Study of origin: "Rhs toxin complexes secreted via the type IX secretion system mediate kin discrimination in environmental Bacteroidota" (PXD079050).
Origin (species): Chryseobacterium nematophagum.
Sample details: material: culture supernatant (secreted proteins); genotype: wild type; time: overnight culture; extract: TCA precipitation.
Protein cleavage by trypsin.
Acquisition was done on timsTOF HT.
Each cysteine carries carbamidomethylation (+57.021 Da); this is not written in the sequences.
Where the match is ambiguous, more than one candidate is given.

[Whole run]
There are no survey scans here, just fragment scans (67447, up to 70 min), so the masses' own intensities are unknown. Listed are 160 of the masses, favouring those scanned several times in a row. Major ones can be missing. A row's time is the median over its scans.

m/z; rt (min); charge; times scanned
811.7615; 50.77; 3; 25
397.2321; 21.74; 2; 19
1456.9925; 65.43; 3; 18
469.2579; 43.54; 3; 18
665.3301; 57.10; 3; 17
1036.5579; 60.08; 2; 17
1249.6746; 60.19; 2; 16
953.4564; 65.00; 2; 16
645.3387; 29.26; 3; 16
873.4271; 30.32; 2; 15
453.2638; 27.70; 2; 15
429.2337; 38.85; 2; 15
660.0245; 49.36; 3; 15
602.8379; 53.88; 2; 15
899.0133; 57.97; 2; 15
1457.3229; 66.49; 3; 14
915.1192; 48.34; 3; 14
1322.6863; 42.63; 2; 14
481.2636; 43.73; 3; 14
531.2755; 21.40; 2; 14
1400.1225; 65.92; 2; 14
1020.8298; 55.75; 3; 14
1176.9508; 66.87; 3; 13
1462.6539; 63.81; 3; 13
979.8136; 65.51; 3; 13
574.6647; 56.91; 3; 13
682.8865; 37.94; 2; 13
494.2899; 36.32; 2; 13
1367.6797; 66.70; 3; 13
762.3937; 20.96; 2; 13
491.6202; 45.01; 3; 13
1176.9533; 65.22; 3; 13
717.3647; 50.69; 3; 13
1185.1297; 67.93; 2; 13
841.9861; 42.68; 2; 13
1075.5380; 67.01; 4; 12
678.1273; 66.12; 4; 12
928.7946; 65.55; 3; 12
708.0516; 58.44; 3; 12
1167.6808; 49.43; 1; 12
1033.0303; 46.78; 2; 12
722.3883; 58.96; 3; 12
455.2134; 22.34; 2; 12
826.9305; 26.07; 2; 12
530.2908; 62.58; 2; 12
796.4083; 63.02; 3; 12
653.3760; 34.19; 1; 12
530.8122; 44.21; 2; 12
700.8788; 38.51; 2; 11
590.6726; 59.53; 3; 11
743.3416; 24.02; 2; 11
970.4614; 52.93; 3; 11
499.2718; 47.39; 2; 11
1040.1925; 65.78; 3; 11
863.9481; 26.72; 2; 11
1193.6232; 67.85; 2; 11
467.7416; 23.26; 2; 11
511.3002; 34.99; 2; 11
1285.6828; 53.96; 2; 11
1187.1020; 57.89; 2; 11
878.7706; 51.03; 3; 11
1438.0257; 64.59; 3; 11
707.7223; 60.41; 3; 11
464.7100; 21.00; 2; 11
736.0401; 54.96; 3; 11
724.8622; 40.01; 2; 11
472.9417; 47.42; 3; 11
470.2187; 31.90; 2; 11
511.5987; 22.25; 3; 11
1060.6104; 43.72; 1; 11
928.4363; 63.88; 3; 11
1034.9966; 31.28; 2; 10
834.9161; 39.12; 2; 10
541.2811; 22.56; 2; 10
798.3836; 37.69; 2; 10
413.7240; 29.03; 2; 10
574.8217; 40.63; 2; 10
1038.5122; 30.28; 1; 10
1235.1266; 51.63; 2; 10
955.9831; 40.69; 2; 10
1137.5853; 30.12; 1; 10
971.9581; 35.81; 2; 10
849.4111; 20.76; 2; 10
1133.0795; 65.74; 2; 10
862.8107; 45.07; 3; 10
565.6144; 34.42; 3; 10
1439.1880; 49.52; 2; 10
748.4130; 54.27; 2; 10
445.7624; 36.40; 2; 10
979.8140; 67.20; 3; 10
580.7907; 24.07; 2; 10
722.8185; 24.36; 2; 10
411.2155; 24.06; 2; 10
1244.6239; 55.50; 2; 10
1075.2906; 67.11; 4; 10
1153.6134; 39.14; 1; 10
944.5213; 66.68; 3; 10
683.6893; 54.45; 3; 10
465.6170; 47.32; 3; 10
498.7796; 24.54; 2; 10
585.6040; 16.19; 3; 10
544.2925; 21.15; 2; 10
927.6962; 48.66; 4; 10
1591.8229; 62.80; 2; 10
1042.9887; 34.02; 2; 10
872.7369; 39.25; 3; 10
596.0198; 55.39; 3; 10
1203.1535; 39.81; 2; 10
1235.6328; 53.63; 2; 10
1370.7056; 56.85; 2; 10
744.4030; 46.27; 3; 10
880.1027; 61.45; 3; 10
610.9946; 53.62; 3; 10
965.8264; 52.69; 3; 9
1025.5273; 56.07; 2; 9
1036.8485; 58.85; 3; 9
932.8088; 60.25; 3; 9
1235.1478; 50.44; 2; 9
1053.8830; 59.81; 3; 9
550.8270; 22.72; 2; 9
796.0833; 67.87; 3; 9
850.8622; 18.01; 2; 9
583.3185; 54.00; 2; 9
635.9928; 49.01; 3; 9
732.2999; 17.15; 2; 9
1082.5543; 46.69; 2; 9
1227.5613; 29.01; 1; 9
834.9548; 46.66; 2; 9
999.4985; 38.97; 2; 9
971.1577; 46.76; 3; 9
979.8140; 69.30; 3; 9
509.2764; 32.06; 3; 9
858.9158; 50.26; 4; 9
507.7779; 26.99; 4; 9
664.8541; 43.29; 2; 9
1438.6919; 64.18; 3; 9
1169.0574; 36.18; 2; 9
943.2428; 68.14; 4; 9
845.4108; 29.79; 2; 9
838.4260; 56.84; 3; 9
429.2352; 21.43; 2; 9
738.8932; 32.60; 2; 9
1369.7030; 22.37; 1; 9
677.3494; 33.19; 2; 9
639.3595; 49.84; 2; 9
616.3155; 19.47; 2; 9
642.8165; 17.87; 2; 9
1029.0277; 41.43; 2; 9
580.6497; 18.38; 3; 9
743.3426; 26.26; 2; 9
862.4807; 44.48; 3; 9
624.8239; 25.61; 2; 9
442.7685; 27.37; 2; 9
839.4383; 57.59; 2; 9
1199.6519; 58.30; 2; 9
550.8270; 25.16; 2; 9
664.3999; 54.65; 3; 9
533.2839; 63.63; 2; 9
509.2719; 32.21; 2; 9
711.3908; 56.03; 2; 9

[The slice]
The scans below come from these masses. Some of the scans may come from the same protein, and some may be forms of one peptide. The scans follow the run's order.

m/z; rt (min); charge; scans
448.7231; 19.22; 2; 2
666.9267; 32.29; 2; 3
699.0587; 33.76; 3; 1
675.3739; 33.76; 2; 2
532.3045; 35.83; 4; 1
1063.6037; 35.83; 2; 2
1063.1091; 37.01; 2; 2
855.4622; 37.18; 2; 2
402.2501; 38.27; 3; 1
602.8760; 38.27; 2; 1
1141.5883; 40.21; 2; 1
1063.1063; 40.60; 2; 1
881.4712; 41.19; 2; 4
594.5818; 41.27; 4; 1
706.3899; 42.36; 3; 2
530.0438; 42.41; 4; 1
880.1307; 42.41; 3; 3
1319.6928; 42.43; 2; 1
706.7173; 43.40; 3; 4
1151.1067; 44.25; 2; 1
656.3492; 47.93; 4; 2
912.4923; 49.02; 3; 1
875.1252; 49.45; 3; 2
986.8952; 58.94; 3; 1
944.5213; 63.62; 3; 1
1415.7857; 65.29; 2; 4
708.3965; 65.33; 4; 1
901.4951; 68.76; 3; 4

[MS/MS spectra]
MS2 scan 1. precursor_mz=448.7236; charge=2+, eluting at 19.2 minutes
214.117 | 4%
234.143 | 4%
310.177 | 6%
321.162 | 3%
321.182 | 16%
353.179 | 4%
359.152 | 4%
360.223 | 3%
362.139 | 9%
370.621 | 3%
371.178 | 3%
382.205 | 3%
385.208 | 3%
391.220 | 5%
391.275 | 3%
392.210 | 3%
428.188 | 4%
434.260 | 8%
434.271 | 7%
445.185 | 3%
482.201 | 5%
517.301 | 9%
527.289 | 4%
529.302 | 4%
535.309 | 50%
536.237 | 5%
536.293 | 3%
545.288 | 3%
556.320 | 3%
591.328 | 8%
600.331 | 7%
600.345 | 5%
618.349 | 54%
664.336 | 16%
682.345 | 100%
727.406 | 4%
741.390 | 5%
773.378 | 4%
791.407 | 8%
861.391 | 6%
Peaks accounted for: [(234.143, "y(2) +SK"), (321.182, "y(3) +S"), (434.260, "y(4) +I"), (535.309, "y(5) +T"), (682.345, "y(6) +M[Oxidation]"), (362.139, "b(3) +DVM[Oxidation]"), (517.301, "y(5)-H2O"), (618.349, "y(6)-CH4SO"), (664.336, "y(6)-H2O"), (382.205, "y(7)-H2O++")]
Proposed peptide: DVM[Oxidation]TISSK
How sure: secure
Source protein: T9SS C-terminal target domain-containing protein (D1632_17690, A0A3M7L7F5)

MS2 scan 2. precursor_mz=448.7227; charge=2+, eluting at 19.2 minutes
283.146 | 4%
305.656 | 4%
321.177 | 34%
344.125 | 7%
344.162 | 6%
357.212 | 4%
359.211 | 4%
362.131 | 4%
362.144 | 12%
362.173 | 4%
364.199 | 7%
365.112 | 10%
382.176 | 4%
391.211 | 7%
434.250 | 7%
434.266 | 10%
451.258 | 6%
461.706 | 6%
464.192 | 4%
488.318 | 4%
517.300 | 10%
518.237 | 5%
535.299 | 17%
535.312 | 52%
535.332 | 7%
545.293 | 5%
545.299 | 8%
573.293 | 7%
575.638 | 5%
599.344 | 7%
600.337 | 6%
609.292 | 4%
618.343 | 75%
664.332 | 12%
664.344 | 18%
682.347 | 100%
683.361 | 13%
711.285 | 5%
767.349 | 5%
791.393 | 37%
Same precursor as scan 1 and at about the same time. Shared peaks include that scan's b(3), y(3), y(4), y(5) and y(6).
Peaks accounted for: [(321.177, "y(3) +SSK"), (434.266, "y(4) +I"), (535.312, "y(5) +T"), (682.347, "y(6) +M[Oxidation]"), (391.211, "y(7)++ +V"), (362.144, "b(3) +DVM[Oxidation]"), (517.300, "y(5)-H2O"), (664.332, "y(6)-H2O"), (359.211, "y(7)-CH4SO++"), (344.125, "b(3)-H2O"), (362.173, "int(M[Oxidation]TI)")]
Proposed peptide: DVM[Oxidation]TISSK
How sure: secure
Source protein: T9SS C-terminal target domain-containing protein (D1632_17690, A0A3M7L7F5)

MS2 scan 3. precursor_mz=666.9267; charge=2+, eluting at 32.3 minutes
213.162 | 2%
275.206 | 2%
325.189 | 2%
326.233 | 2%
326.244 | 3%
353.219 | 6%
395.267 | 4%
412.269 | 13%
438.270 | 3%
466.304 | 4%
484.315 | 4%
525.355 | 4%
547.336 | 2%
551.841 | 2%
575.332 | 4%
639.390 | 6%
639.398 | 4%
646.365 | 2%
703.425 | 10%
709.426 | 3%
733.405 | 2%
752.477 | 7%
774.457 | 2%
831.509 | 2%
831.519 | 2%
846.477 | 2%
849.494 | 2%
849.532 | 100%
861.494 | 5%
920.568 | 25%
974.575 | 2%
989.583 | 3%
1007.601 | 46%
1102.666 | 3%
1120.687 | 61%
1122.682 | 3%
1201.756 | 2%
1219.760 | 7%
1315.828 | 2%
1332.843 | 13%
Peaks accounted for: [(275.206, "y(2) +KK"), (412.269, "y(3) +H"), (525.355, "y(4) +I"), (639.390, "y(5) +N"), (752.477, "y(6) +L"), (849.532, "y(7) +P"), (920.568, "y(8) +A"), (1007.601, "y(9) +S"), (1120.687, "y(10) +L"), (1219.760, "y(11) +V"), (213.162, "b(2) +LV"), (326.244, "b(3) +L"), (484.315, "b(5) +SA"), (989.583, "y(9)-H2O"), (1102.666, "y(10)-H2O"), (551.841, "y(10)-H2O++"), (1201.756, "y(11)-H2O"), (395.267, "b(4)-H2O"), (466.304, "b(5)-H2O"), (1332.843, "p"), (325.189, "int(PLN)"), (438.270, "int(PLNI)"), (575.332, "int(PLNIH)"), (703.425, "int(PLNIHK)")]
Proposed peptide: LVLSAPLNIHKK
How sure: secure
Source protein: T9SS C-terminal target domain-containing protein (D1632_17690, A0A3M7L7F5)

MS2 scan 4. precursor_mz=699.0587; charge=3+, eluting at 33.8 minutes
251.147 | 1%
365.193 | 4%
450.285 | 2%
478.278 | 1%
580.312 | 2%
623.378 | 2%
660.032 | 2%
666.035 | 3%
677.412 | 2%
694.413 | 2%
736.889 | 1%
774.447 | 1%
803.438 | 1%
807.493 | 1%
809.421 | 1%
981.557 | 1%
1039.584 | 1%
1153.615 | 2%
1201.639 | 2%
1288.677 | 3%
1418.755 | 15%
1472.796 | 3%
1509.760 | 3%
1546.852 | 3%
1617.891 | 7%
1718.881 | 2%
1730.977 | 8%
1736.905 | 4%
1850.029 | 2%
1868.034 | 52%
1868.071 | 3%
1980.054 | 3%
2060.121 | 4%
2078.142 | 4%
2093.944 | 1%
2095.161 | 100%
Peaks accounted for: [(623.378, "y(5)"), (694.413, "y(6) +A"), (807.493, "y(7) +I"), (981.557, "y(9) +SS"), (1153.615, "y(11) +DG"), (1418.755, "y(14) +PPA"), (1546.852, "y(15) +K"), (1617.891, "y(16) +A"), (1730.977, "y(17) +I"), (1868.034, "y(18) +H"), (666.035, "y(19)+++ +Q"), (365.193, "b(3) +VQH"), (478.278, "b(4) +I"), (677.412, "b(6) +AK"), (1201.639, "b(12)"), (1288.677, "b(13) +S"), (1472.796, "b(15) +IA"), (736.889, "b(15)++"), (1736.905, "b(17) +YT"), (1850.029, "y(18)-H2O"), (1039.584, "b(10)-H2O"), (809.421, "b(16)-H2O++"), (1718.881, "b(17)-H2O"), (450.285, "a(4)"), (2095.161, "p")]
Proposed peptide: VQHIAKPPADGSSIAYTLVK
How sure: favoured

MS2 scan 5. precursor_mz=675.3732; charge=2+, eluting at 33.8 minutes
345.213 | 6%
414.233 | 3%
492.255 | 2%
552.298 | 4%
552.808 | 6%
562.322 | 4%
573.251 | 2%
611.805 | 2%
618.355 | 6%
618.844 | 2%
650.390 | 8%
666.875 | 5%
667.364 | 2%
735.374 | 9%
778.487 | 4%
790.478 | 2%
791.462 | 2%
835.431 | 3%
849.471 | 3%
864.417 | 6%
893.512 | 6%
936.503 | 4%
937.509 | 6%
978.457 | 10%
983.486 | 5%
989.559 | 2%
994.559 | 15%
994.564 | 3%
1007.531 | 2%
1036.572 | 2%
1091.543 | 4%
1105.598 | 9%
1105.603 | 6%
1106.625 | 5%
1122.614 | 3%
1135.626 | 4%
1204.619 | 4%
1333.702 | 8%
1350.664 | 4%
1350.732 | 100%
Peaks accounted for: [(790.478, "y(7)"), (1135.626, "y(10) +MTI")]
Proposed peptide: DVMTISSKEVLK
How sure: uncertain
Source protein: T9SS C-terminal target domain-containing protein (D1632_17690, A0A3M7L7F5), if the peptide is right
Probably mixed in: DLQTDKYNLLK/2 at m/z 675.87, with b(5) 573.251, y(5) 650.390, y(6) 778.487, y(7) 893.512, b(8) 978.457, y(8) 994.559, b(9) 1091.543, y(9) 1122.614, b(10) 1204.619

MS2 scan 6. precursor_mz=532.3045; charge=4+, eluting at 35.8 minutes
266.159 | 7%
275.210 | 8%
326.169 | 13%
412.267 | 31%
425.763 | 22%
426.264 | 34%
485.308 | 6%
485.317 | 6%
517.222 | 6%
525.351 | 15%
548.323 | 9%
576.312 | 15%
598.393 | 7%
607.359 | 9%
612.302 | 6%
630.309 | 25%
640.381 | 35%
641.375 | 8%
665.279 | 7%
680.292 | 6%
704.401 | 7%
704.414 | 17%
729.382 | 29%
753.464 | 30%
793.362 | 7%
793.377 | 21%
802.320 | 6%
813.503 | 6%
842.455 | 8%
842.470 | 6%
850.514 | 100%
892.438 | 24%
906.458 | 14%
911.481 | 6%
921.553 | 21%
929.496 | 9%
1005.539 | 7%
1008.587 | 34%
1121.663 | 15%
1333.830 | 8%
Compared with scan 3, this peptide measures about 793.35 Da heavier. Shared peaks include that scan's y(2), y(3) and y(4).
Peaks accounted for: [(275.210, "y(2) +KK"), (412.267, "y(3) +H"), (525.351, "y(4) +I"), (640.381, "y(5) +N[Deamidated]"), (753.464, "y(6) +L"), (850.514, "y(7) +P"), (425.763, "y(7)++"), (921.553, "y(8) +A"), (1008.587, "y(9) +S"), (1121.663, "y(10) +L"), (1333.830, "y(12) +LV"), (665.279, "b(6)"), (793.377, "b(7) +K"), (906.458, "b(8) +L"), (1005.539, "b(9) +V"), (576.312, "int(PLN[Deamidated]IH)"), (704.414, "int(PLN[Deamidated]IHK)")]
Proposed peptide: IYDESGKLVLSAPLN[Deamidated]IHKK
How sure: secure
Source protein: T9SS C-terminal target domain-containing protein (D1632_17690, A0A3M7L7F5)

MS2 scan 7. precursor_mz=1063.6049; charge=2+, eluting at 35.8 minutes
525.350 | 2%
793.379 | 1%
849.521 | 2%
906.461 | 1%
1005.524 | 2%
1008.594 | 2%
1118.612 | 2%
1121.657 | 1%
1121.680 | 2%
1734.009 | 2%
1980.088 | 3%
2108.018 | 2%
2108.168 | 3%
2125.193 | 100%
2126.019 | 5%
The same neutral mass as scan 6, at another charge and at about the same time. Shared peaks include that scan's b(7), b(8), b(9), y(4), y(9) and y(10).
Peaks accounted for: [(525.350, "y(4)"), (1008.594, "y(9)"), (1121.657, "y(10) +L"), (793.379, "b(7)"), (906.461, "b(8) +L"), (1005.524, "b(9) +V"), (1118.612, "b(10) +L"), (1980.088, "b(18)")]
Proposed peptide: IYDESGKLVLSAPLN[Deamidated]IHKK
How sure: favoured
Next best: IYDESGKLVLSAPLNIHKK at M+1 (outside chance)
Either deamidation, or the instrument picked a heavier isotope.
Source protein: T9SS C-terminal target domain-containing protein (D1632_17690, A0A3M7L7F5), if the peptide is right

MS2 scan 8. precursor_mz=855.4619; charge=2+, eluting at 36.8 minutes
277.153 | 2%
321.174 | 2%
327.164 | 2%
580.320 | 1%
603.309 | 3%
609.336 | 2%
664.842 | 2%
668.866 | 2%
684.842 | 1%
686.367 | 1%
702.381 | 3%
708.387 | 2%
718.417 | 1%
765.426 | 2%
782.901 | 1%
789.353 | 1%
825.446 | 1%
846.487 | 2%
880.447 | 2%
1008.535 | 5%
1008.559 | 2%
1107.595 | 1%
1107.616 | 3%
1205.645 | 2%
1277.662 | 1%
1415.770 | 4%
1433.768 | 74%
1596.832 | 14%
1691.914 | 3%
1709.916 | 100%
Peaks accounted for: [(321.174, "y(3) +SSK"), (765.426, "y(7)"), (880.447, "y(8) +D"), (1008.535, "y(9) +K"), (1107.616, "y(10) +V"), (668.866, "y(12)++ +TQ"), (1433.768, "y(13) +P"), (1596.832, "y(14) +Y"), (277.153, "b(2) +IY"), (603.309, "b(5) +PTQ"), (702.381, "b(6) +V"), (609.336, "y(11)-H2O++"), (1415.770, "y(13)-H2O"), (708.387, "y(13)-H2O++"), (686.367, "b(12)-H2O++"), (1709.916, "p"), (327.164, "int(PTQ)")]
Proposed peptide: IYPTQVKDVMTISSK
How sure: secure
Source protein: T9SS C-terminal target domain-containing protein (D1632_17690, A0A3M7L7F5)

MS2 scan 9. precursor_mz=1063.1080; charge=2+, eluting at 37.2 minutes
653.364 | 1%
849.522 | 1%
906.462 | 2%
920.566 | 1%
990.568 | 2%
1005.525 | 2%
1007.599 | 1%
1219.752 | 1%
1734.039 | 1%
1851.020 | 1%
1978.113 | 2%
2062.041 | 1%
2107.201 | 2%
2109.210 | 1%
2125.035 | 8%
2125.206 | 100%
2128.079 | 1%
Compared with scan 6, the neutral mass is about 0.99 Da lighter. Shared peaks include that scan's b(8) and b(9). Moved by the same mass: scan 6's y(7) to 849.522, y(8) to 920.566, y(9) to 1007.599.
Peaks accounted for: [(849.522, "y(7)"), (920.566, "y(8) +A"), (1007.599, "y(9) +S"), (1219.752, "y(11) +VL"), (1734.039, "y(16)"), (906.462, "b(8)"), (1005.525, "b(9) +V"), (1851.020, "b(17)"), (990.568, "y(9)-NH3"), (2125.206, "p")]
Proposed peptide: IYDESGKLVLSAPLNIHKK
How sure: probable
Source protein: T9SS C-terminal target domain-containing protein (D1632_17690, A0A3M7L7F5)

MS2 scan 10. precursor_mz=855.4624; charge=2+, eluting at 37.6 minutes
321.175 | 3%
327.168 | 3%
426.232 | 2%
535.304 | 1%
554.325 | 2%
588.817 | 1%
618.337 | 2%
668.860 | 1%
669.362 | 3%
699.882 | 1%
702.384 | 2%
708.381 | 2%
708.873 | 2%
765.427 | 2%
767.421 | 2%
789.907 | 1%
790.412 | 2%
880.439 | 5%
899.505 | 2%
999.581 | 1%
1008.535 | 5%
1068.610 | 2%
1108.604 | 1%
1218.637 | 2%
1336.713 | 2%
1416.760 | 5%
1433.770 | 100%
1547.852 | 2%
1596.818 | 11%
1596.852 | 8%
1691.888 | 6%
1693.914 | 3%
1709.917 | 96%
The same precursor as scan 8. The peaks in common include that scan's b(6), y(3), y(7), y(8), y(9), y(12)++, y(13) and y(14).
Peaks accounted for: [(321.175, "y(3) +SSK"), (535.304, "y(5) +TI"), (765.427, "y(7) +VM"), (880.439, "y(8) +D"), (1008.535, "y(9) +K"), (618.337, "y(11)++ +QV"), (1336.713, "y(12) +T"), (668.860, "y(12)++"), (1433.770, "y(13) +P"), (1596.818, "y(14) +Y"), (702.384, "b(6)"), (1218.637, "y(11)-NH3"), (1416.760, "y(13)-NH3"), (708.381, "y(13)-H2O++"), (708.873, "y(13)-NH3++"), (789.907, "y(14)-H2O++"), (790.412, "y(14)-NH3++"), (1709.917, "p"), (327.168, "int(PTQ)"), (426.232, "int(PTQV)"), (554.325, "int(PTQVK)")]
Proposed peptide: IYPTQVKDVMTISSK
How sure: secure
Source protein: T9SS C-terminal target domain-containing protein (D1632_17690, A0A3M7L7F5)

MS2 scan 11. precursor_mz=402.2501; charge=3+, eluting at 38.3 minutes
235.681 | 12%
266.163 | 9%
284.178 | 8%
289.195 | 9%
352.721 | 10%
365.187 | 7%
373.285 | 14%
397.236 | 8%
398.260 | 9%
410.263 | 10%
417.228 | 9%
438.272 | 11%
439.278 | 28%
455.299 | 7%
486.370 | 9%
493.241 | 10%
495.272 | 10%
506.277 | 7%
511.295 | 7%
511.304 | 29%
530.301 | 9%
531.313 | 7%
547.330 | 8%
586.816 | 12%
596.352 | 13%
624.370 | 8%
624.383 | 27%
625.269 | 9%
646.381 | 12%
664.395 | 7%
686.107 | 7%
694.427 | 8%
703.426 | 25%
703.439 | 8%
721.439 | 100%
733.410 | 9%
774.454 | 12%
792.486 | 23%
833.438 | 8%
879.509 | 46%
Peaks accounted for: [(511.295, "y(4)"), (624.383, "y(5) +L"), (721.439, "y(6) +P"), (792.486, "y(7) +A"), (879.509, "y(8) +S"), (266.163, "y(2)-H2O"), (438.272, "int(PLNI)")]
Proposed peptide: LVLSAPLNIHK
How sure: secure
Source protein: T9SS C-terminal target domain-containing protein (D1632_17690, A0A3M7L7F5)

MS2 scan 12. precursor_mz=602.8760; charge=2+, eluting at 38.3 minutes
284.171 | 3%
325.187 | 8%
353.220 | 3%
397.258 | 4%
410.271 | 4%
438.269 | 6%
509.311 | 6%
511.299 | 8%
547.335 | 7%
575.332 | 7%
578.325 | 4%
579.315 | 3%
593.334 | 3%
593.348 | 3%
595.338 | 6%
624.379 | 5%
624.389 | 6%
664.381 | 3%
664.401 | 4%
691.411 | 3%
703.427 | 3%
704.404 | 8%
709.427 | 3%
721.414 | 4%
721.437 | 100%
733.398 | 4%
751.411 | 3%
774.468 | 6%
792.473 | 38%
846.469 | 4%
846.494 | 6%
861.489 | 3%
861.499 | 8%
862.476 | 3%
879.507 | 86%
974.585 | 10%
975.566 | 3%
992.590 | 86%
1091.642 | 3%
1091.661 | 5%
The same neutral mass as scan 11, at another charge and at about the same time. Shared peaks include scan 11's y(4), y(5), y(6), y(7) and y(8).
Peaks accounted for: [(284.171, "y(2) +HK"), (397.258, "y(3) +I"), (511.299, "y(4) +N"), (624.379, "y(5) +L"), (721.437, "y(6) +P"), (792.473, "y(7) +A"), (879.507, "y(8) +S"), (992.590, "y(9) +L"), (1091.661, "y(10) +V"), (704.404, "y(6)-NH3"), (861.499, "y(8)-H2O"), (862.476, "y(8)-NH3"), (974.585, "y(9)-H2O"), (975.566, "y(9)-NH3"), (325.187, "int(PLN)"), (438.269, "int(PLNI)"), (575.332, "int(PLNIH)")]
Proposed peptide: LVLSAPLNIHK
How sure: secure
Source protein: T9SS C-terminal target domain-containing protein (D1632_17690, A0A3M7L7F5)

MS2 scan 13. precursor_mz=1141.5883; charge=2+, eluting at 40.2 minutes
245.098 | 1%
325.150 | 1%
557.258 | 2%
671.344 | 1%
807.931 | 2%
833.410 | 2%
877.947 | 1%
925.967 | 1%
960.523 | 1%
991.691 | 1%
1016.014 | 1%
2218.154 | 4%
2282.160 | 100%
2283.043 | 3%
Peaks accounted for: [(557.258, "b(5)"), (833.410, "b(7) +IY"), (325.150, "b(3)-H2O"), (1016.014, "b(18)-H2O++"), (2282.160, "p")]
Proposed peptide: NEVVDIYPTQVKDVM[Oxidation]TISSK
How sure: uncertain
Source protein: T9SS C-terminal target domain-containing protein (D1632_17690, A0A3M7L7F5), if the peptide is right

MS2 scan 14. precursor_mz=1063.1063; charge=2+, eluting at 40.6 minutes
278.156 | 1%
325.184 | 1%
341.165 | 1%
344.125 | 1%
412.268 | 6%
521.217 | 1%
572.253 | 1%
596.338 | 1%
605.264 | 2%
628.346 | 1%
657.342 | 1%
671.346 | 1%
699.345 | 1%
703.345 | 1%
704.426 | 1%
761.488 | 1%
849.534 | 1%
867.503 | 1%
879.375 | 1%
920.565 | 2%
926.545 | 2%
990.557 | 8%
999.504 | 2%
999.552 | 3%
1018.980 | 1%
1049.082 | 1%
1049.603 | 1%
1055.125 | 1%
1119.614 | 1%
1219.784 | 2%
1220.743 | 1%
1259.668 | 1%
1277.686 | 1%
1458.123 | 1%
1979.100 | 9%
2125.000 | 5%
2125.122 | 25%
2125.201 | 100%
Compared with scan 6, the neutral mass is about 0.99 Da lighter. Recurring here: that scan's y(3). Moved by the same mass: scan 6's y(7) to 849.534, y(8) to 920.565.
Peaks accounted for: [(412.268, "y(3) +HKK"), (849.534, "y(7)"), (920.565, "y(8) +A"), (867.503, "y(16)++"), (521.217, "b(4)"), (1979.100, "b(18)"), (990.557, "y(9)-NH3"), (1259.668, "b(12)-NH3"), (2125.201, "p")]
Proposed peptide: IYDESGKLVLSAPLNIHKK
How sure: probable
Source protein: T9SS C-terminal target domain-containing protein (D1632_17690, A0A3M7L7F5)

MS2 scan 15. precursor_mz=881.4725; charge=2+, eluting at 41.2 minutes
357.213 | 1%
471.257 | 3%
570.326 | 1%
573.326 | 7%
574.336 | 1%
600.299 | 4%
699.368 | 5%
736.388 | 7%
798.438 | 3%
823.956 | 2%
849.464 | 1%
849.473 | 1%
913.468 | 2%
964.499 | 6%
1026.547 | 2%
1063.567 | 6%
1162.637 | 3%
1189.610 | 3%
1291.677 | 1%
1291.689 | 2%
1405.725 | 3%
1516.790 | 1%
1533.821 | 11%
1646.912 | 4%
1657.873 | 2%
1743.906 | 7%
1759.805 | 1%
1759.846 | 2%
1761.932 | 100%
Peaks accounted for: [(573.326, "y(5)"), (736.388, "y(6) +Y"), (849.473, "y(7) +I"), (964.499, "y(8) +D"), (1063.567, "y(9) +V"), (1162.637, "y(10) +V"), (1291.677, "y(11) +E"), (1405.725, "y(12) +N"), (1533.821, "y(13) +K"), (1646.912, "y(14) +I"), (823.956, "y(14)++"), (357.213, "b(3) +DIK"), (471.257, "b(4) +N"), (600.299, "b(5) +E"), (699.368, "b(6) +V"), (798.438, "b(7) +V"), (913.468, "b(8) +D"), (1026.547, "b(9) +I"), (1189.610, "b(10) +Y"), (1516.790, "y(13)-NH3"), (1761.932, "p")]
Proposed peptide: DIKNEVVDIYPTQ[Deamidated]VK
How sure: probable
Source protein: T9SS C-terminal target domain-containing protein (D1632_17690, A0A3M7L7F5)

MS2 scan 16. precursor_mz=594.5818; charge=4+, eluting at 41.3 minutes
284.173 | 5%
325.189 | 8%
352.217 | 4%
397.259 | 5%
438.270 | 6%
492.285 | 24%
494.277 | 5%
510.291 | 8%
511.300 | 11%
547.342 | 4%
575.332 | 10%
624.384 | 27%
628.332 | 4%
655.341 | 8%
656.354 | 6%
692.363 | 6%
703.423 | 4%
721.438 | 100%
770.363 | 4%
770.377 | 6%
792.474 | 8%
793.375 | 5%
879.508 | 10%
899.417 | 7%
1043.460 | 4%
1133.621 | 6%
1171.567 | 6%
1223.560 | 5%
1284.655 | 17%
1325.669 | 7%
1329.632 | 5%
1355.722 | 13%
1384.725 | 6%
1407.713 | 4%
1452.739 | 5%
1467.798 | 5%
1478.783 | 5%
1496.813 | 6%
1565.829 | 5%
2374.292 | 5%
Against scan 12, this peptide measures about 1170.56 Da heavier. The peaks in common include scan 12's y(2), y(3), y(4), y(5), y(6), y(7) and y(8).
Peaks accounted for: [(284.173, "y(2) +HK"), (397.259, "y(3) +I"), (511.300, "y(4) +N"), (624.384, "y(5) +L"), (721.438, "y(6) +P"), (792.474, "y(7) +A"), (879.508, "y(8) +S"), (492.285, "b(4)"), (655.341, "b(5) +Y"), (770.377, "b(6) +D"), (899.417, "b(7) +E"), (1171.567, "b(10) +SGK"), (1284.655, "b(11) +L"), (692.363, "b(12)++ +V"), (1496.813, "b(13) +L"), (494.277, "y(4)-NH3"), (1478.783, "b(13)-H2O"), (1565.829, "b(14)-H2O"), (325.189, "int(PLN)"), (438.270, "int(PLNI)"), (575.332, "int(PLNIH)")]
Proposed peptide: SYKIYDESGKLVLSAPLNIHK
How sure: secure
Source protein: T9SS C-terminal target domain-containing protein (D1632_17690, A0A3M7L7F5)

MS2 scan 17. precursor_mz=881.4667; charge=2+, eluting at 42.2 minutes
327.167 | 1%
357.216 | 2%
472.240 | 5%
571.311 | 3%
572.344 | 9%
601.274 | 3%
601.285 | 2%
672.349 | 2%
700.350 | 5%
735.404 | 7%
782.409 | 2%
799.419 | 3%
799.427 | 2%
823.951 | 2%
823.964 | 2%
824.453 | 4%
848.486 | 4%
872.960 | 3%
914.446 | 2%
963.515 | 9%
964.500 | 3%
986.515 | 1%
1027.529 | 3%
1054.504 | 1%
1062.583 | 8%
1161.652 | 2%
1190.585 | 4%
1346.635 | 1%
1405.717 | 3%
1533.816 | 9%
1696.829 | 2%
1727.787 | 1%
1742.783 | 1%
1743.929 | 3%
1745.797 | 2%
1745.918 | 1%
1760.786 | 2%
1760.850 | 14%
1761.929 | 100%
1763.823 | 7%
The same precursor as scan 15. A modification may sit on another residue here, which would move the fragments between the two sites. Recurring here: that scan's b(3), y(12), y(13) and y(14)++.
Peaks accounted for: [(572.344, "y(5)"), (735.404, "y(6) +Y"), (848.486, "y(7) +I"), (963.515, "y(8) +D"), (1062.583, "y(9) +V"), (1161.652, "y(10) +V"), (1405.717, "y(12) +N[Deamidated]E"), (1533.816, "y(13) +K"), (823.951, "y(14)++ +I"), (357.216, "b(3) +DIK"), (472.240, "b(4) +N[Deamidated]"), (601.285, "b(5) +E"), (700.350, "b(6) +V"), (799.419, "b(7) +V"), (914.446, "b(8) +D"), (1027.529, "b(9) +I"), (1190.585, "b(10) +Y"), (872.960, "p-NH3++"), (1761.929, "p"), (327.167, "int(PTQ)"), (824.453, "y(14)++ M+1")]
Proposed peptide: DIKN[Deamidated]EVVDIYPTQVK
How sure: secure
Source protein: T9SS C-terminal target domain-containing protein (D1632_17690, A0A3M7L7F5)

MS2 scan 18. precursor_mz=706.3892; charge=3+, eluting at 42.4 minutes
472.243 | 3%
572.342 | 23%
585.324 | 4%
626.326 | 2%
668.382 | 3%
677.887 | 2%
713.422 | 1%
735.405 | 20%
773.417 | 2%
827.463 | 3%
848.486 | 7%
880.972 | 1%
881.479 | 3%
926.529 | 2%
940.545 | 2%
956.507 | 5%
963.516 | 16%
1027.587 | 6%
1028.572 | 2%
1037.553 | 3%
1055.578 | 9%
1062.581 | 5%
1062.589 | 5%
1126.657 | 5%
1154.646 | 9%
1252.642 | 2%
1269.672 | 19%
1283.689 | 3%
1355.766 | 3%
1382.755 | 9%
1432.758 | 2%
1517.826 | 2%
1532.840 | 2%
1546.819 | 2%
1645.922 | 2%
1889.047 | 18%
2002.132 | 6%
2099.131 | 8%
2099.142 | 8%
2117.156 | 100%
Relative to scan 17, this peptide measures about 355.23 Da heavier. Recurring here: scan 17's y(5), y(6), y(7), y(8) and y(9). Moved by the same mass: that scan's b(4) to 827.463 (b(7) here), b(5) to 956.507 (b(8) here), b(6) to 1055.578 (b(9) here), b(7) to 1154.646 (b(10) here), b(8) to 1269.672 (b(11) here).
Peaks accounted for: [(572.342, "y(5)"), (735.405, "y(6) +Y"), (848.486, "y(7) +I"), (963.516, "y(8) +D"), (1062.581, "y(9) +V"), (1532.840, "y(13)"), (1645.922, "y(14) +I"), (880.972, "y(15)++ +D"), (1889.047, "y(16) +K"), (2002.132, "y(17) +I"), (472.243, "b(4)"), (585.324, "b(5) +I"), (713.422, "b(6) +K"), (827.463, "b(7) +N"), (956.507, "b(8) +E"), (1055.578, "b(9) +V"), (1154.646, "b(10) +V"), (1269.672, "b(11) +D"), (1382.755, "b(12) +I"), (773.417, "b(13)++ +Y"), (1037.553, "b(9)-H2O"), (1252.642, "b(11)-NH3"), (1027.587, "a(9)"), (1126.657, "a(10)"), (2117.156, "p")]
Proposed peptide: DIKDIKNEVVDIYPTQVK
How sure: secure
Source protein: T9SS C-terminal target domain-containing protein (D1632_17690, A0A3M7L7F5)

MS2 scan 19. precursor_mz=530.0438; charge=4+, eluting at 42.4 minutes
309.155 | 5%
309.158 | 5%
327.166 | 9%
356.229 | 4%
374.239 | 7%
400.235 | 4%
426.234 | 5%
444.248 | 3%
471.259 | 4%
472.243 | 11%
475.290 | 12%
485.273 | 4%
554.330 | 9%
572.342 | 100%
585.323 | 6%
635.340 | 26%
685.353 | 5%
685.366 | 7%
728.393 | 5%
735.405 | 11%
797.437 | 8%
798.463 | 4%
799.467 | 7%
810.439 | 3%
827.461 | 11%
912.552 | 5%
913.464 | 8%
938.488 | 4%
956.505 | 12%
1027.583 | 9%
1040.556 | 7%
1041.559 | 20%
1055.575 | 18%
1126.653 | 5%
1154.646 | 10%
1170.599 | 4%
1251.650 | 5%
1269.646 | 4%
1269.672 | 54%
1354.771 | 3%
The same neutral mass as scan 18, in a different charge state and at about the same time. Recurring here: scan 18's b(5), b(7), b(8), b(9), b(10), b(11), y(5) and y(6).
Peaks accounted for: [(374.239, "y(3) +QVK"), (475.290, "y(4) +T"), (572.342, "y(5) +P"), (735.405, "y(6) +Y"), (472.243, "b(4)"), (585.323, "b(5) +I"), (827.461, "b(7) +KN"), (956.505, "b(8) +E"), (1055.575, "b(9) +V"), (1154.646, "b(10) +V"), (1269.672, "b(11) +D"), (635.340, "b(11)++"), (356.229, "y(3)-H2O"), (554.330, "y(5)-H2O"), (810.439, "b(7)-NH3"), (938.488, "b(8)-H2O"), (1251.650, "b(11)-H2O"), (444.248, "a(4)"), (799.467, "a(7)"), (1027.583, "a(9)"), (1126.653, "a(10)"), (309.158, "int(PTQ-H2O)"), (327.166, "int(PTQ)"), (426.234, "int(PTQV)"), (471.259, "int(DIKN)"), (485.273, "int(IKNE)")]
Proposed peptide: DIKDIKNEVVDIYPTQVK
How sure: secure
Source protein: T9SS C-terminal target domain-containing protein (D1632_17690, A0A3M7L7F5)

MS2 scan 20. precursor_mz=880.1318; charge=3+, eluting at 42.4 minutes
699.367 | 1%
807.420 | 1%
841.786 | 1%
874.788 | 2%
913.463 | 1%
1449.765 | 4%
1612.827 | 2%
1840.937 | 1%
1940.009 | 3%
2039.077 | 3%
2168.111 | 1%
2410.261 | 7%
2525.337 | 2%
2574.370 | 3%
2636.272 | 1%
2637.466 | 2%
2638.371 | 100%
Compared with scan 15, this peptide measures about 876.44 Da heavier. The peaks in common include that scan's b(6) and b(8). Shifted by that mass: that scan's y(5) to 1449.765 (y(13) here), y(6) to 1612.827 (y(14) here), y(8) to 1840.937 (y(16) here), y(9) to 1940.009 (y(17) here), y(10) to 2039.077 (y(18) here).
Peaks accounted for: [(1449.765, "y(13)"), (1612.827, "y(14) +Y"), (1840.937, "y(16) +DI"), (1940.009, "y(17) +V"), (2039.077, "y(18) +V"), (2168.111, "y(19) +E"), (2410.261, "y(21) +KN"), (841.786, "y(22)+++ +I"), (699.367, "b(6)"), (913.463, "b(8) +VD"), (2638.371, "p")]
Proposed peptide: DIKNEVVDIYPTQVKDVM[Oxidation]TISSK
How sure: probable
Source protein: T9SS C-terminal target domain-containing protein (D1632_17690, A0A3M7L7F5)

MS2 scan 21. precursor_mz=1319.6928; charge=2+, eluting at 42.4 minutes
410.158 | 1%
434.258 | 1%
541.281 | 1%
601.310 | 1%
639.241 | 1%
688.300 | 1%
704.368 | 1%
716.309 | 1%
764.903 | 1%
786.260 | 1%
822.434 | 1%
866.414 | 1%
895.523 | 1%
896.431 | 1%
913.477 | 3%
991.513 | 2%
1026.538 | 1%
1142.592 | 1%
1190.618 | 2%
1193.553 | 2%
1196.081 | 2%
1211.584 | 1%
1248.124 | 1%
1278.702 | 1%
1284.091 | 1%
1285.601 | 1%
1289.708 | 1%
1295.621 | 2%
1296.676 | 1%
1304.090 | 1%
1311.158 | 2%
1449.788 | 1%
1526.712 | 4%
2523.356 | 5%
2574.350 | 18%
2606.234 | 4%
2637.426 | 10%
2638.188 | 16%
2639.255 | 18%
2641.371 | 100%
Against scan 15, this peptide measures about 876.44 Da heavier. The peaks in common include scan 15's b(8) and b(9). Moved by the same mass: scan 15's y(5) to 1449.788 (y(13) here), y(14) to 2523.356 (y(22) here).
Peaks accounted for: [(434.258, "y(4)"), (896.431, "y(8)"), (1449.788, "y(13)"), (2523.356, "y(22)"), (913.477, "b(8)"), (1026.538, "b(9) +I"), (1311.158, "p-NH3++")]
Proposed peptide: DIKNEVVDIYPTQVKDVM[Oxidation]TISSK
How sure: probable
Source protein: T9SS C-terminal target domain-containing protein (D1632_17690, A0A3M7L7F5)

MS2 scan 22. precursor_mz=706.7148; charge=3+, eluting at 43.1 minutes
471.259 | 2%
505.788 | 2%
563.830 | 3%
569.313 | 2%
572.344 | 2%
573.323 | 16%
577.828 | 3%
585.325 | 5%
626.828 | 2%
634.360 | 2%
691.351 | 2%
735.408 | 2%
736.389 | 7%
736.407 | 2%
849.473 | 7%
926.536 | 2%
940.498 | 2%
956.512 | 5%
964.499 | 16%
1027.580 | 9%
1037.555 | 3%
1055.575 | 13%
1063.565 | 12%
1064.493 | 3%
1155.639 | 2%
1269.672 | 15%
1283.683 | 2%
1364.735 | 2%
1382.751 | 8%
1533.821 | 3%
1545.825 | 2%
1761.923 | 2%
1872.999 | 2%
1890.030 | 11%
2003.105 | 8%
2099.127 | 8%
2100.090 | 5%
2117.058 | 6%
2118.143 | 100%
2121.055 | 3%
Against scan 19, this peptide measures about 0.98 Da heavier. The peaks in common include that scan's b(5), b(8), b(9) and b(11). Shifted by that mass: scan 19's y(5) to 573.323, y(6) to 736.389.
Peaks accounted for: [(573.323, "y(5)"), (736.389, "y(6) +Y"), (849.473, "y(7) +I"), (964.499, "y(8) +D"), (1063.565, "y(9) +V"), (1533.821, "y(13)"), (1761.923, "y(15) +DI"), (1890.030, "y(16) +K"), (2003.105, "y(17) +I"), (585.325, "b(5)"), (956.512, "b(8) +KNE"), (1055.575, "b(9) +V"), (577.828, "b(10)++ +V"), (1269.672, "b(11) +D"), (1382.751, "b(12) +I"), (1545.825, "b(13) +Y"), (1872.999, "y(16)-NH3"), (1037.555, "b(9)-H2O"), (569.313, "b(10)-NH3++"), (626.828, "b(11)-NH3++"), (1364.735, "b(12)-H2O"), (1027.580, "a(9)"), (2118.143, "p"), (471.259, "int(DIKN)")]
Proposed peptide: DIKDIKNEVVDIYPTQ[Deamidated]VK
How sure: probable
Source protein: T9SS C-terminal target domain-containing protein (D1632_17690, A0A3M7L7F5)

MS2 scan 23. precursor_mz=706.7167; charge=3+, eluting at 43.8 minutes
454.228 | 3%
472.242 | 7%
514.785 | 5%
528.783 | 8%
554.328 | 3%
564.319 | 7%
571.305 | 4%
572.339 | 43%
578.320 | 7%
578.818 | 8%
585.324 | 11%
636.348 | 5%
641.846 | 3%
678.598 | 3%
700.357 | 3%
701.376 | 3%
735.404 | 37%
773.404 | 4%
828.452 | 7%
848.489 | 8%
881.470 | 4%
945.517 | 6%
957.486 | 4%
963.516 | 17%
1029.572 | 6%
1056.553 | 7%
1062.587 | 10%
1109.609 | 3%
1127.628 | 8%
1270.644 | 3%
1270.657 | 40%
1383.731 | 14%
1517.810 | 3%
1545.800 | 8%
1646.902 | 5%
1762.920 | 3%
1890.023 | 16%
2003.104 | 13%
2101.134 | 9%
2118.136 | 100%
The same precursor as scan 22. A modification may sit on another residue here, which would move the fragments between the two sites. The peaks in common include that scan's b(5), y(16) and y(17).
Peaks accounted for: [(572.339, "y(5)"), (735.404, "y(6) +Y"), (848.489, "y(7) +I"), (963.516, "y(8) +D"), (1062.587, "y(9) +V"), (1646.902, "y(14)"), (881.470, "y(15)++ +D"), (1890.023, "y(16) +K"), (945.517, "y(16)++"), (2003.104, "y(17) +I"), (472.242, "b(4)"), (585.324, "b(5) +I"), (828.452, "b(7) +KN[Deamidated]"), (957.486, "b(8) +E"), (1056.553, "b(9) +V"), (528.783, "b(9)++"), (578.320, "b(10)++ +V"), (1270.657, "b(11) +D"), (1383.731, "b(12) +I"), (554.328, "y(5)-H2O"), (454.228, "b(4)-H2O"), (2118.136, "p"), (578.818, "b(10)++ M+1")]
Proposed peptide: DIKDIKN[Deamidated]EVVDIYPTQVK
How sure: secure
Source protein: T9SS C-terminal target domain-containing protein (D1632_17690, A0A3M7L7F5)

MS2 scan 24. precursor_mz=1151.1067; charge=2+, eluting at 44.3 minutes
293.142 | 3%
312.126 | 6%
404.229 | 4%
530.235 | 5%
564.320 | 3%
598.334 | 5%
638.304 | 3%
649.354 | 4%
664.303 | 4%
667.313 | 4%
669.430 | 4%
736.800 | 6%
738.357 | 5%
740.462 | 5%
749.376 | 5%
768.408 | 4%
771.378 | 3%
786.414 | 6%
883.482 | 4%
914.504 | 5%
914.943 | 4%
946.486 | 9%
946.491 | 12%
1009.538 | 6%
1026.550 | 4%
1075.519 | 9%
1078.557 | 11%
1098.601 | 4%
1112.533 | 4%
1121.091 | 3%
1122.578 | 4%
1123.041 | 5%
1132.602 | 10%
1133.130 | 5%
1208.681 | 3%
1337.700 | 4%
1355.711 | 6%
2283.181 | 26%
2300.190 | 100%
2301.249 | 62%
Peaks accounted for: [(649.354, "y(6)"), (946.486, "y(9) +PEA"), (1075.519, "y(10) +E"), (1026.550, "b(11)"), (1355.711, "b(14) +SIE"), (1078.557, "y(22)-NH3++"), (1009.538, "b(11)-NH3"), (1208.681, "b(13)-H2O"), (1337.700, "b(14)-H2O")]
Proposed peptide: QISTAGNIGALSIEPEASSTNLK
How sure: uncertain
Source protein: TonB-dependent receptor (D1632_09315, A0A3M7LCS5), if the peptide is right

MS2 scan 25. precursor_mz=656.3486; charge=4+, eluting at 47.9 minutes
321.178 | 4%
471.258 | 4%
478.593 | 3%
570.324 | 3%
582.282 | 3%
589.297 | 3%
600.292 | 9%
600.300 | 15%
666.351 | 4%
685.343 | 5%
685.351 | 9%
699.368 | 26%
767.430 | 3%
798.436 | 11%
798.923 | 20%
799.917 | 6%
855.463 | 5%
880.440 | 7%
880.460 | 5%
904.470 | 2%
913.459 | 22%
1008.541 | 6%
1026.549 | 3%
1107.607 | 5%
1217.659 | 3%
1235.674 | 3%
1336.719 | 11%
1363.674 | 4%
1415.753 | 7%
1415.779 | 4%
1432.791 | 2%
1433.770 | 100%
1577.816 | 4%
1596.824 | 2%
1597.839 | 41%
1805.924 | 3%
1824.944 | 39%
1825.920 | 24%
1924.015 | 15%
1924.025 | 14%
Relative to scan 21, the neutral mass is about 16.01 Da lighter. Recurring here: that scan's b(8) and b(9). Shifted by that mass: that scan's y(8) to 880.440, y(13) to 1433.770.
Peaks accounted for: [(321.178, "y(3) +SSK"), (666.351, "y(6) +MTI"), (880.440, "y(8) +DV"), (1008.541, "y(9) +K"), (1107.607, "y(10) +V"), (1235.674, "y(11) +Q"), (1336.719, "y(12) +T"), (1433.770, "y(13) +P"), (478.593, "y(13)+++"), (1596.824, "y(14) +Y"), (798.923, "y(14)++"), (855.463, "y(15)++ +I"), (1824.944, "y(16) +D"), (1924.015, "y(17) +V"), (471.258, "b(4)"), (600.300, "b(5) +E"), (699.368, "b(6) +V"), (798.436, "b(7) +V"), (913.459, "b(8) +D"), (1026.549, "b(9) +I"), (1217.659, "y(11)-H2O"), (1415.753, "y(13)-H2O"), (904.470, "y(16)-NH3++"), (685.351, "b(12)-H2O++")]
Proposed peptide: DIKNEVVDIYPTQVKDVMTISSK
How sure: secure
Source protein: T9SS C-terminal target domain-containing protein (D1632_17690, A0A3M7L7F5)

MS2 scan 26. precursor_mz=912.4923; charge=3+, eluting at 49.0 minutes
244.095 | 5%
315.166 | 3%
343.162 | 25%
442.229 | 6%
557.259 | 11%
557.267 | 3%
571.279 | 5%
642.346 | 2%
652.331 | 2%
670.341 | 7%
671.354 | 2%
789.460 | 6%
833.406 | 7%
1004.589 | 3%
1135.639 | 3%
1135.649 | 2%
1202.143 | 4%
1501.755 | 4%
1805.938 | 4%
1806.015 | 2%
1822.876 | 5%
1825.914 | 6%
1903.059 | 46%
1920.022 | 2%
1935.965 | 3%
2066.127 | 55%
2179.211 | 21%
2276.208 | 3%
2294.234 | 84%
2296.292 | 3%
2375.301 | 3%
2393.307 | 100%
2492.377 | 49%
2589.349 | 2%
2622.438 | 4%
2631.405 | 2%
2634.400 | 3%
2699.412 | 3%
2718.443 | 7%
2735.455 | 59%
Peaks accounted for: [(1135.639, "y(10)"), (1806.015, "y(16)"), (1903.059, "y(17) +P"), (2066.127, "y(18) +Y"), (2179.211, "y(19) +I"), (2294.234, "y(20) +D"), (2393.307, "y(21) +V"), (2492.377, "y(22) +V"), (244.095, "b(2) +NE"), (343.162, "b(3) +V"), (442.229, "b(4) +V"), (557.259, "b(5) +D"), (670.341, "b(6) +I"), (833.406, "b(7) +Y"), (1501.755, "b(13)"), (2589.349, "b(23)"), (2276.208, "y(20)-H2O"), (2375.301, "y(21)-H2O"), (652.331, "b(6)-H2O"), (315.166, "a(3)"), (642.346, "a(6)"), (2735.455, "p")]
Proposed peptide: NEVVDIYPTQVKDVMTISSKEVLK
How sure: probable
Source protein: T9SS C-terminal target domain-containing protein (D1632_17690, A0A3M7L7F5)

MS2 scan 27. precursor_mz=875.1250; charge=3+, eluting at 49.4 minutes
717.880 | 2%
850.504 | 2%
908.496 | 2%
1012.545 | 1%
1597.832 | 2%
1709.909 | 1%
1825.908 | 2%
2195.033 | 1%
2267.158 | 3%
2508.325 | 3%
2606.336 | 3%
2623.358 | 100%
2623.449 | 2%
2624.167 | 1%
Against scan 15, this peptide measures about 861.42 Da heavier. Moved by the same mass: scan 15's y(6) to 1597.832 (y(14) here), y(8) to 1825.908 (y(16) here), y(12) to 2267.158 (y(20) here), y(14) to 2508.325 (y(22) here).
Peaks accounted for: [(717.880, "y(13)++"), (1597.832, "y(14) +Y"), (1825.908, "y(16) +DI"), (1012.545, "y(18)++ +VV"), (2267.158, "y(20) +NE"), (2508.325, "y(22) +IK"), (2623.358, "p")]
Proposed peptide: DIKNEVVDIYPTQ[Deamidated]VKDVMTISSK
How sure: favoured
Source protein: T9SS C-terminal target domain-containing protein (D1632_17690, A0A3M7L7F5), if the peptide is right

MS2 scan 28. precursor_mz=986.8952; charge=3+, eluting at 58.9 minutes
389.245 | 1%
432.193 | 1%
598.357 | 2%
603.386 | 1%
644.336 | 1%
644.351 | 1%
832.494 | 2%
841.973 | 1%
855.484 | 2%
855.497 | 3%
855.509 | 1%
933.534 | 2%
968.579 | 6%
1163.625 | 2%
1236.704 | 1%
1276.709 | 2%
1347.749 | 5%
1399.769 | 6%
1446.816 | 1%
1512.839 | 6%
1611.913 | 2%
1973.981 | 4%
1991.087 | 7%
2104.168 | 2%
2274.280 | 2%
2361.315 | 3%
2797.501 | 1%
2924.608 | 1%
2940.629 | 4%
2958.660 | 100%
Peaks accounted for: [(389.245, "y(3) +NKK"), (603.386, "y(5) +TI"), (832.494, "y(7) +TQ"), (933.534, "y(8) +T"), (1163.625, "y(10) +ET"), (1276.709, "y(11) +I"), (1347.749, "y(12) +A"), (1446.816, "y(13) +V"), (1991.087, "y(18)"), (2104.168, "y(19) +I"), (2274.280, "y(21) +GI"), (2361.315, "y(22) +S"), (598.357, "b(5)"), (855.497, "b(8) +SGI"), (968.579, "b(9) +I"), (1236.704, "b(12) +PGN"), (1399.769, "b(13) +Y"), (1512.839, "b(14) +I"), (1611.913, "b(15) +V"), (841.973, "b(16)++ +A"), (2958.660, "p")]
Proposed peptide: KEINLSGIIPGNYIVAIETTTQTINKK
How sure: secure
Source protein: T9SS C-terminal target domain-containing protein (D1632_17690, A0A3M7L7F5)

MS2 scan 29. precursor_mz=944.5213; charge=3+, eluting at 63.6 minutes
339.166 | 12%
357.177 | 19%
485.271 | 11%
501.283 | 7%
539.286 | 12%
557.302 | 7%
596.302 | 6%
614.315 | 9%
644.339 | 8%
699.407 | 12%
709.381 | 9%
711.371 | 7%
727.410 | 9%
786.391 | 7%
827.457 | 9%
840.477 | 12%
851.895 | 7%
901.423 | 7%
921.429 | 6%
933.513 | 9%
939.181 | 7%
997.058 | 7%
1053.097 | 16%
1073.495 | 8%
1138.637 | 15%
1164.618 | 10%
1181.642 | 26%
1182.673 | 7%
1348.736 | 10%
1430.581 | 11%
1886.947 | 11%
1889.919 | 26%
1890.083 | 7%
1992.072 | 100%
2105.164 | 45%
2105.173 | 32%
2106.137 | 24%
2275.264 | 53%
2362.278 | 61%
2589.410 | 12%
Peaks accounted for: [(1164.618, "y(10)"), (1348.736, "y(12) +AI"), (1992.072, "y(18)"), (2105.164, "y(19) +I"), (1053.097, "y(19)++"), (2275.264, "y(21) +GI"), (2362.278, "y(22) +S"), (1181.642, "y(22)++"), (2589.410, "y(24) +NL"), (357.177, "b(3) +EIN"), (557.302, "b(5) +LS"), (614.315, "b(6) +G"), (727.410, "b(7) +I"), (840.477, "b(8) +I"), (339.166, "b(3)-H2O"), (539.286, "b(5)-H2O"), (596.302, "b(6)-H2O"), (709.381, "b(7)-H2O"), (699.407, "a(7)"), (644.339, "int(PGNYIV)")]
Proposed peptide: EINLSGIIPGNYIVAIETTTQ[Deamidated]TINKK
How sure: uncertain
Next best: EINLSGIIPGNYIVAIETTTQTIN[Deamidated]KK (uncertain)
The fragments leave the site open.
Source protein: T9SS C-terminal target domain-containing protein (D1632_17690, A0A3M7L7F5)

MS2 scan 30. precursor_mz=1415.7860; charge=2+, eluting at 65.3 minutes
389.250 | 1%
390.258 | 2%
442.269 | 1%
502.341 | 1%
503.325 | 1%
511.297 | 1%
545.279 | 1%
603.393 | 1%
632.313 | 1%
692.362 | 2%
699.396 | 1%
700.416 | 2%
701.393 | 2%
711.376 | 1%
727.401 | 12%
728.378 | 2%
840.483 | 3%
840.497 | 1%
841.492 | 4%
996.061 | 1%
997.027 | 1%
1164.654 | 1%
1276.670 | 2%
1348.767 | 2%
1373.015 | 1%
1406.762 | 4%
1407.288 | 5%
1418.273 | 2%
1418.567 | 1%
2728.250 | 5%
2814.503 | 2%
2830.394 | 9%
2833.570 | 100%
Compared with scan 28, the neutral mass is about 128.11 Da lighter. The peaks in common include scan 28's y(3) and y(5). Shifted by that mass: scan 28's b(8) to 727.401 (b(7) here), b(9) to 840.483 (b(8) here).
Peaks accounted for: [(389.250, "y(3) +NKK"), (502.341, "y(4) +I"), (603.393, "y(5) +T"), (996.061, "y(18)++"), (727.401, "b(7)"), (840.483, "b(8) +I"), (1406.762, "p-H2O++"), (1407.288, "p-NH3++")]
Proposed peptide: EINLSGIIPGNYIVAIETTTQTINKK
How sure: uncertain
Source protein: T9SS C-terminal target domain-containing protein (D1632_17690, A0A3M7L7F5), if the peptide is right

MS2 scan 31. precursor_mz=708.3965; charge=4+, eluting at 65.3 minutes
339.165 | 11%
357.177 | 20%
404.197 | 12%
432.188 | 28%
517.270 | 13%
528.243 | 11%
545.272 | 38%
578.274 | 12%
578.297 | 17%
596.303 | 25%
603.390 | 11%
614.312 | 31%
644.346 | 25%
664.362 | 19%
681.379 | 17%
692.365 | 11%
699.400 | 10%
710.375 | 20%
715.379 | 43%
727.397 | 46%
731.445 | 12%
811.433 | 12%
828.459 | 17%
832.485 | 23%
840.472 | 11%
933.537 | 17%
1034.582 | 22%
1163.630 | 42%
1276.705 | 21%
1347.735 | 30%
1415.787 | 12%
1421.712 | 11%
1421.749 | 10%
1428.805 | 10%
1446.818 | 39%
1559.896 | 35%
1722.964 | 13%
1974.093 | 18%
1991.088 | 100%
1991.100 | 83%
Against scan 28, this peptide measures about 128.11 Da lighter. Shared peaks include that scan's y(5), y(7), y(8), y(10), y(11), y(12), y(13) and y(18). Moved by the same mass: that scan's b(8) to 727.397 (b(7) here), b(9) to 840.472 (b(8) here).
Peaks accounted for: [(603.390, "y(5)"), (731.445, "y(6) +Q"), (832.485, "y(7) +T"), (933.537, "y(8) +T"), (1034.582, "y(9) +T"), (1163.630, "y(10) +E"), (1276.705, "y(11) +I"), (1347.735, "y(12) +A"), (1446.818, "y(13) +V"), (1559.896, "y(14) +I"), (1722.964, "y(15) +Y"), (1991.088, "y(18) +PGN"), (664.362, "y(18)+++"), (357.177, "b(3) +EIN"), (614.312, "b(6) +LSG"), (727.397, "b(7) +I"), (840.472, "b(8) +I"), (1428.805, "y(13)-H2O"), (339.165, "b(3)-H2O"), (596.303, "b(6)-H2O"), (710.375, "b(7)-NH3"), (699.400, "a(7)"), (1415.787, "p++"), (432.188, "int(PGNY)"), (545.272, "int(PGNYI)")]
Proposed peptide: EINLSGIIPGNYIVAIETTTQTINKK
How sure: secure
Source protein: T9SS C-terminal target domain-containing protein (D1632_17690, A0A3M7L7F5)

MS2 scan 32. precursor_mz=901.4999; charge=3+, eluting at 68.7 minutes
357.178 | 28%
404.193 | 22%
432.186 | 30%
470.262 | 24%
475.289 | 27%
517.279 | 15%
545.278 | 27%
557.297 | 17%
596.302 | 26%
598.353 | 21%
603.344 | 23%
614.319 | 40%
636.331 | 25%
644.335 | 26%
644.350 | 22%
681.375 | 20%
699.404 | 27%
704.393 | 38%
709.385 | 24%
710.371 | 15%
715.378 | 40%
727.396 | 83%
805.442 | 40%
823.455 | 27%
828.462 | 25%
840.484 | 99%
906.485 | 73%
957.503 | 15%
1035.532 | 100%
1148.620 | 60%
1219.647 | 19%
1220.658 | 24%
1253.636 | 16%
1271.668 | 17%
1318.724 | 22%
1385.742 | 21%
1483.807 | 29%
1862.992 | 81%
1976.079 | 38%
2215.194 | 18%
Against scan 31, the neutral mass is about 128.08 Da lighter. Shared peaks include that scan's b(3), b(6), b(7) and b(8). Shifted by that mass: scan 31's y(7) to 704.393 (y(6) here), y(8) to 805.442 (y(7) here), y(9) to 906.485 (y(8) here), y(10) to 1035.532 (y(9) here), y(11) to 1148.620 (y(10) here).
Peaks accounted for: [(475.289, "y(4)"), (603.344, "y(5) +Q"), (704.393, "y(6) +T"), (805.442, "y(7) +T"), (906.485, "y(8) +T"), (1035.532, "y(9) +E"), (1148.620, "y(10) +I"), (1219.647, "y(11) +A"), (1318.724, "y(12) +V"), (1862.992, "y(17)"), (1976.079, "y(18) +I"), (357.178, "b(3) +EIN"), (470.262, "b(4) +L"), (557.297, "b(5) +S"), (614.319, "b(6) +G"), (727.396, "b(7) +I"), (840.484, "b(8) +I"), (1271.668, "b(12)"), (1483.807, "b(14) +IV"), (2215.194, "y(21)-H2O"), (596.302, "b(6)-H2O"), (709.385, "b(7)-H2O"), (710.371, "b(7)-NH3"), (823.455, "b(8)-NH3"), (699.404, "a(7)"), (432.186, "int(PGNY)"), (1220.658, "y(11) M+1")]
Proposed peptide: EINLSGIIPGNYIVAIETTTQTINK
How sure: secure
Source protein: T9SS C-terminal target domain-containing protein (D1632_17690, A0A3M7L7F5)

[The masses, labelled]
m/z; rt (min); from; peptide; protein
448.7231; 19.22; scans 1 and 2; DVM[Oxidation]TISSK; T9SS C-terminal target domain-containing protein (A0A3M7L7F5)
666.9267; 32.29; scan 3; LVLSAPLNIHKK; T9SS C-terminal target domain-containing protein (A0A3M7L7F5)
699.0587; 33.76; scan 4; VQHIAKPPADGSSIAYTLVK (uncertain); -
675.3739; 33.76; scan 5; DVMTISSKEVLK (uncertain); T9SS C-terminal target domain-containing protein (A0A3M7L7F5), if the peptide is right
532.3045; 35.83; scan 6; IYDESGKLVLSAPLN[Deamidated]IHKK; T9SS C-terminal target domain-containing protein (A0A3M7L7F5)
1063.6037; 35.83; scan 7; IYDESGKLVLSAPLN[Deamidated]IHKK (uncertain); T9SS C-terminal target domain-containing protein (A0A3M7L7F5), if the peptide is right
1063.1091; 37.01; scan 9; IYDESGKLVLSAPLNIHKK; T9SS C-terminal target domain-containing protein (A0A3M7L7F5)
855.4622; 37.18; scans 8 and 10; IYPTQVKDVMTISSK; T9SS C-terminal target domain-containing protein (A0A3M7L7F5)
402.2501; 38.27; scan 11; LVLSAPLNIHK; T9SS C-terminal target domain-containing protein (A0A3M7L7F5)
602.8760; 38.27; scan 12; LVLSAPLNIHK; T9SS C-terminal target domain-containing protein (A0A3M7L7F5)
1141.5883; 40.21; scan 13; NEVVDIYPTQVKDVM[Oxidation]TISSK (uncertain); T9SS C-terminal target domain-containing protein (A0A3M7L7F5), if the peptide is right
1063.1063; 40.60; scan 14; IYDESGKLVLSAPLNIHKK; T9SS C-terminal target domain-containing protein (A0A3M7L7F5)
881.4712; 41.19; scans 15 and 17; DIKN[Deamidated]EVVDIYPTQVK; T9SS C-terminal target domain-containing protein (A0A3M7L7F5)
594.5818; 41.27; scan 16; SYKIYDESGKLVLSAPLNIHK; T9SS C-terminal target domain-containing protein (A0A3M7L7F5)
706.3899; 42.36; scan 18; DIKDIKNEVVDIYPTQVK; T9SS C-terminal target domain-containing protein (A0A3M7L7F5)
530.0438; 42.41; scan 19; DIKDIKNEVVDIYPTQVK; T9SS C-terminal target domain-containing protein (A0A3M7L7F5)
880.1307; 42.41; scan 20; DIKNEVVDIYPTQVKDVM[Oxidation]TISSK; T9SS C-terminal target domain-containing protein (A0A3M7L7F5)
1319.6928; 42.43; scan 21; DIKNEVVDIYPTQVKDVM[Oxidation]TISSK; T9SS C-terminal target domain-containing protein (A0A3M7L7F5)
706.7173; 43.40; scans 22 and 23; DIKDIKN[Deamidated]EVVDIYPTQVK; T9SS C-terminal target domain-containing protein (A0A3M7L7F5)
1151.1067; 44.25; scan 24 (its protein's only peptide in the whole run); QISTAGNIGALSIEPEASSTNLK (uncertain); TonB-dependent receptor (A0A3M7LCS5), if the peptide is right (rests on one peptide)
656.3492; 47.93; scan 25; DIKNEVVDIYPTQVKDVMTISSK; T9SS C-terminal target domain-containing protein (A0A3M7L7F5)
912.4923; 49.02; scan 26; NEVVDIYPTQVKDVMTISSKEVLK; T9SS C-terminal target domain-containing protein (A0A3M7L7F5)
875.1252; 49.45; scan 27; DIKNEVVDIYPTQ[Deamidated]VKDVMTISSK (uncertain); T9SS C-terminal target domain-containing protein (A0A3M7L7F5), if the peptide is right
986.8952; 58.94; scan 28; KEINLSGIIPGNYIVAIETTTQTINKK; T9SS C-terminal target domain-containing protein (A0A3M7L7F5)
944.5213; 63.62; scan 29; EINLSGIIPGNYIVAIETTTQ[Deamidated]TINKK (site uncertain); T9SS C-terminal target domain-containing protein (A0A3M7L7F5)
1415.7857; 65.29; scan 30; EINLSGIIPGNYIVAIETTTQTINKK (uncertain); T9SS C-terminal target domain-containing protein (A0A3M7L7F5), if the peptide is right
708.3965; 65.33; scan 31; EINLSGIIPGNYIVAIETTTQTINKK; T9SS C-terminal target domain-containing protein (A0A3M7L7F5)
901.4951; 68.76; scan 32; EINLSGIIPGNYIVAIETTTQTINK; T9SS C-terminal target domain-containing protein (A0A3M7L7F5)

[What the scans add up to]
- Scans 1, 2, 3, 6, 8, 9, 10, 11, 12, 14, 15, 16, 17, 18, 19, 20, 21, 22, 23, 25, 26, 28, 29, 31 and 32: 13 peptides of T9SS C-terminal target domain-containing protein (D1632_17690, A0A3M7L7F5). These scans cover residues 194-271 of its 275 residues. Scans 5, 7, 13, 27 and 30 may belong here too.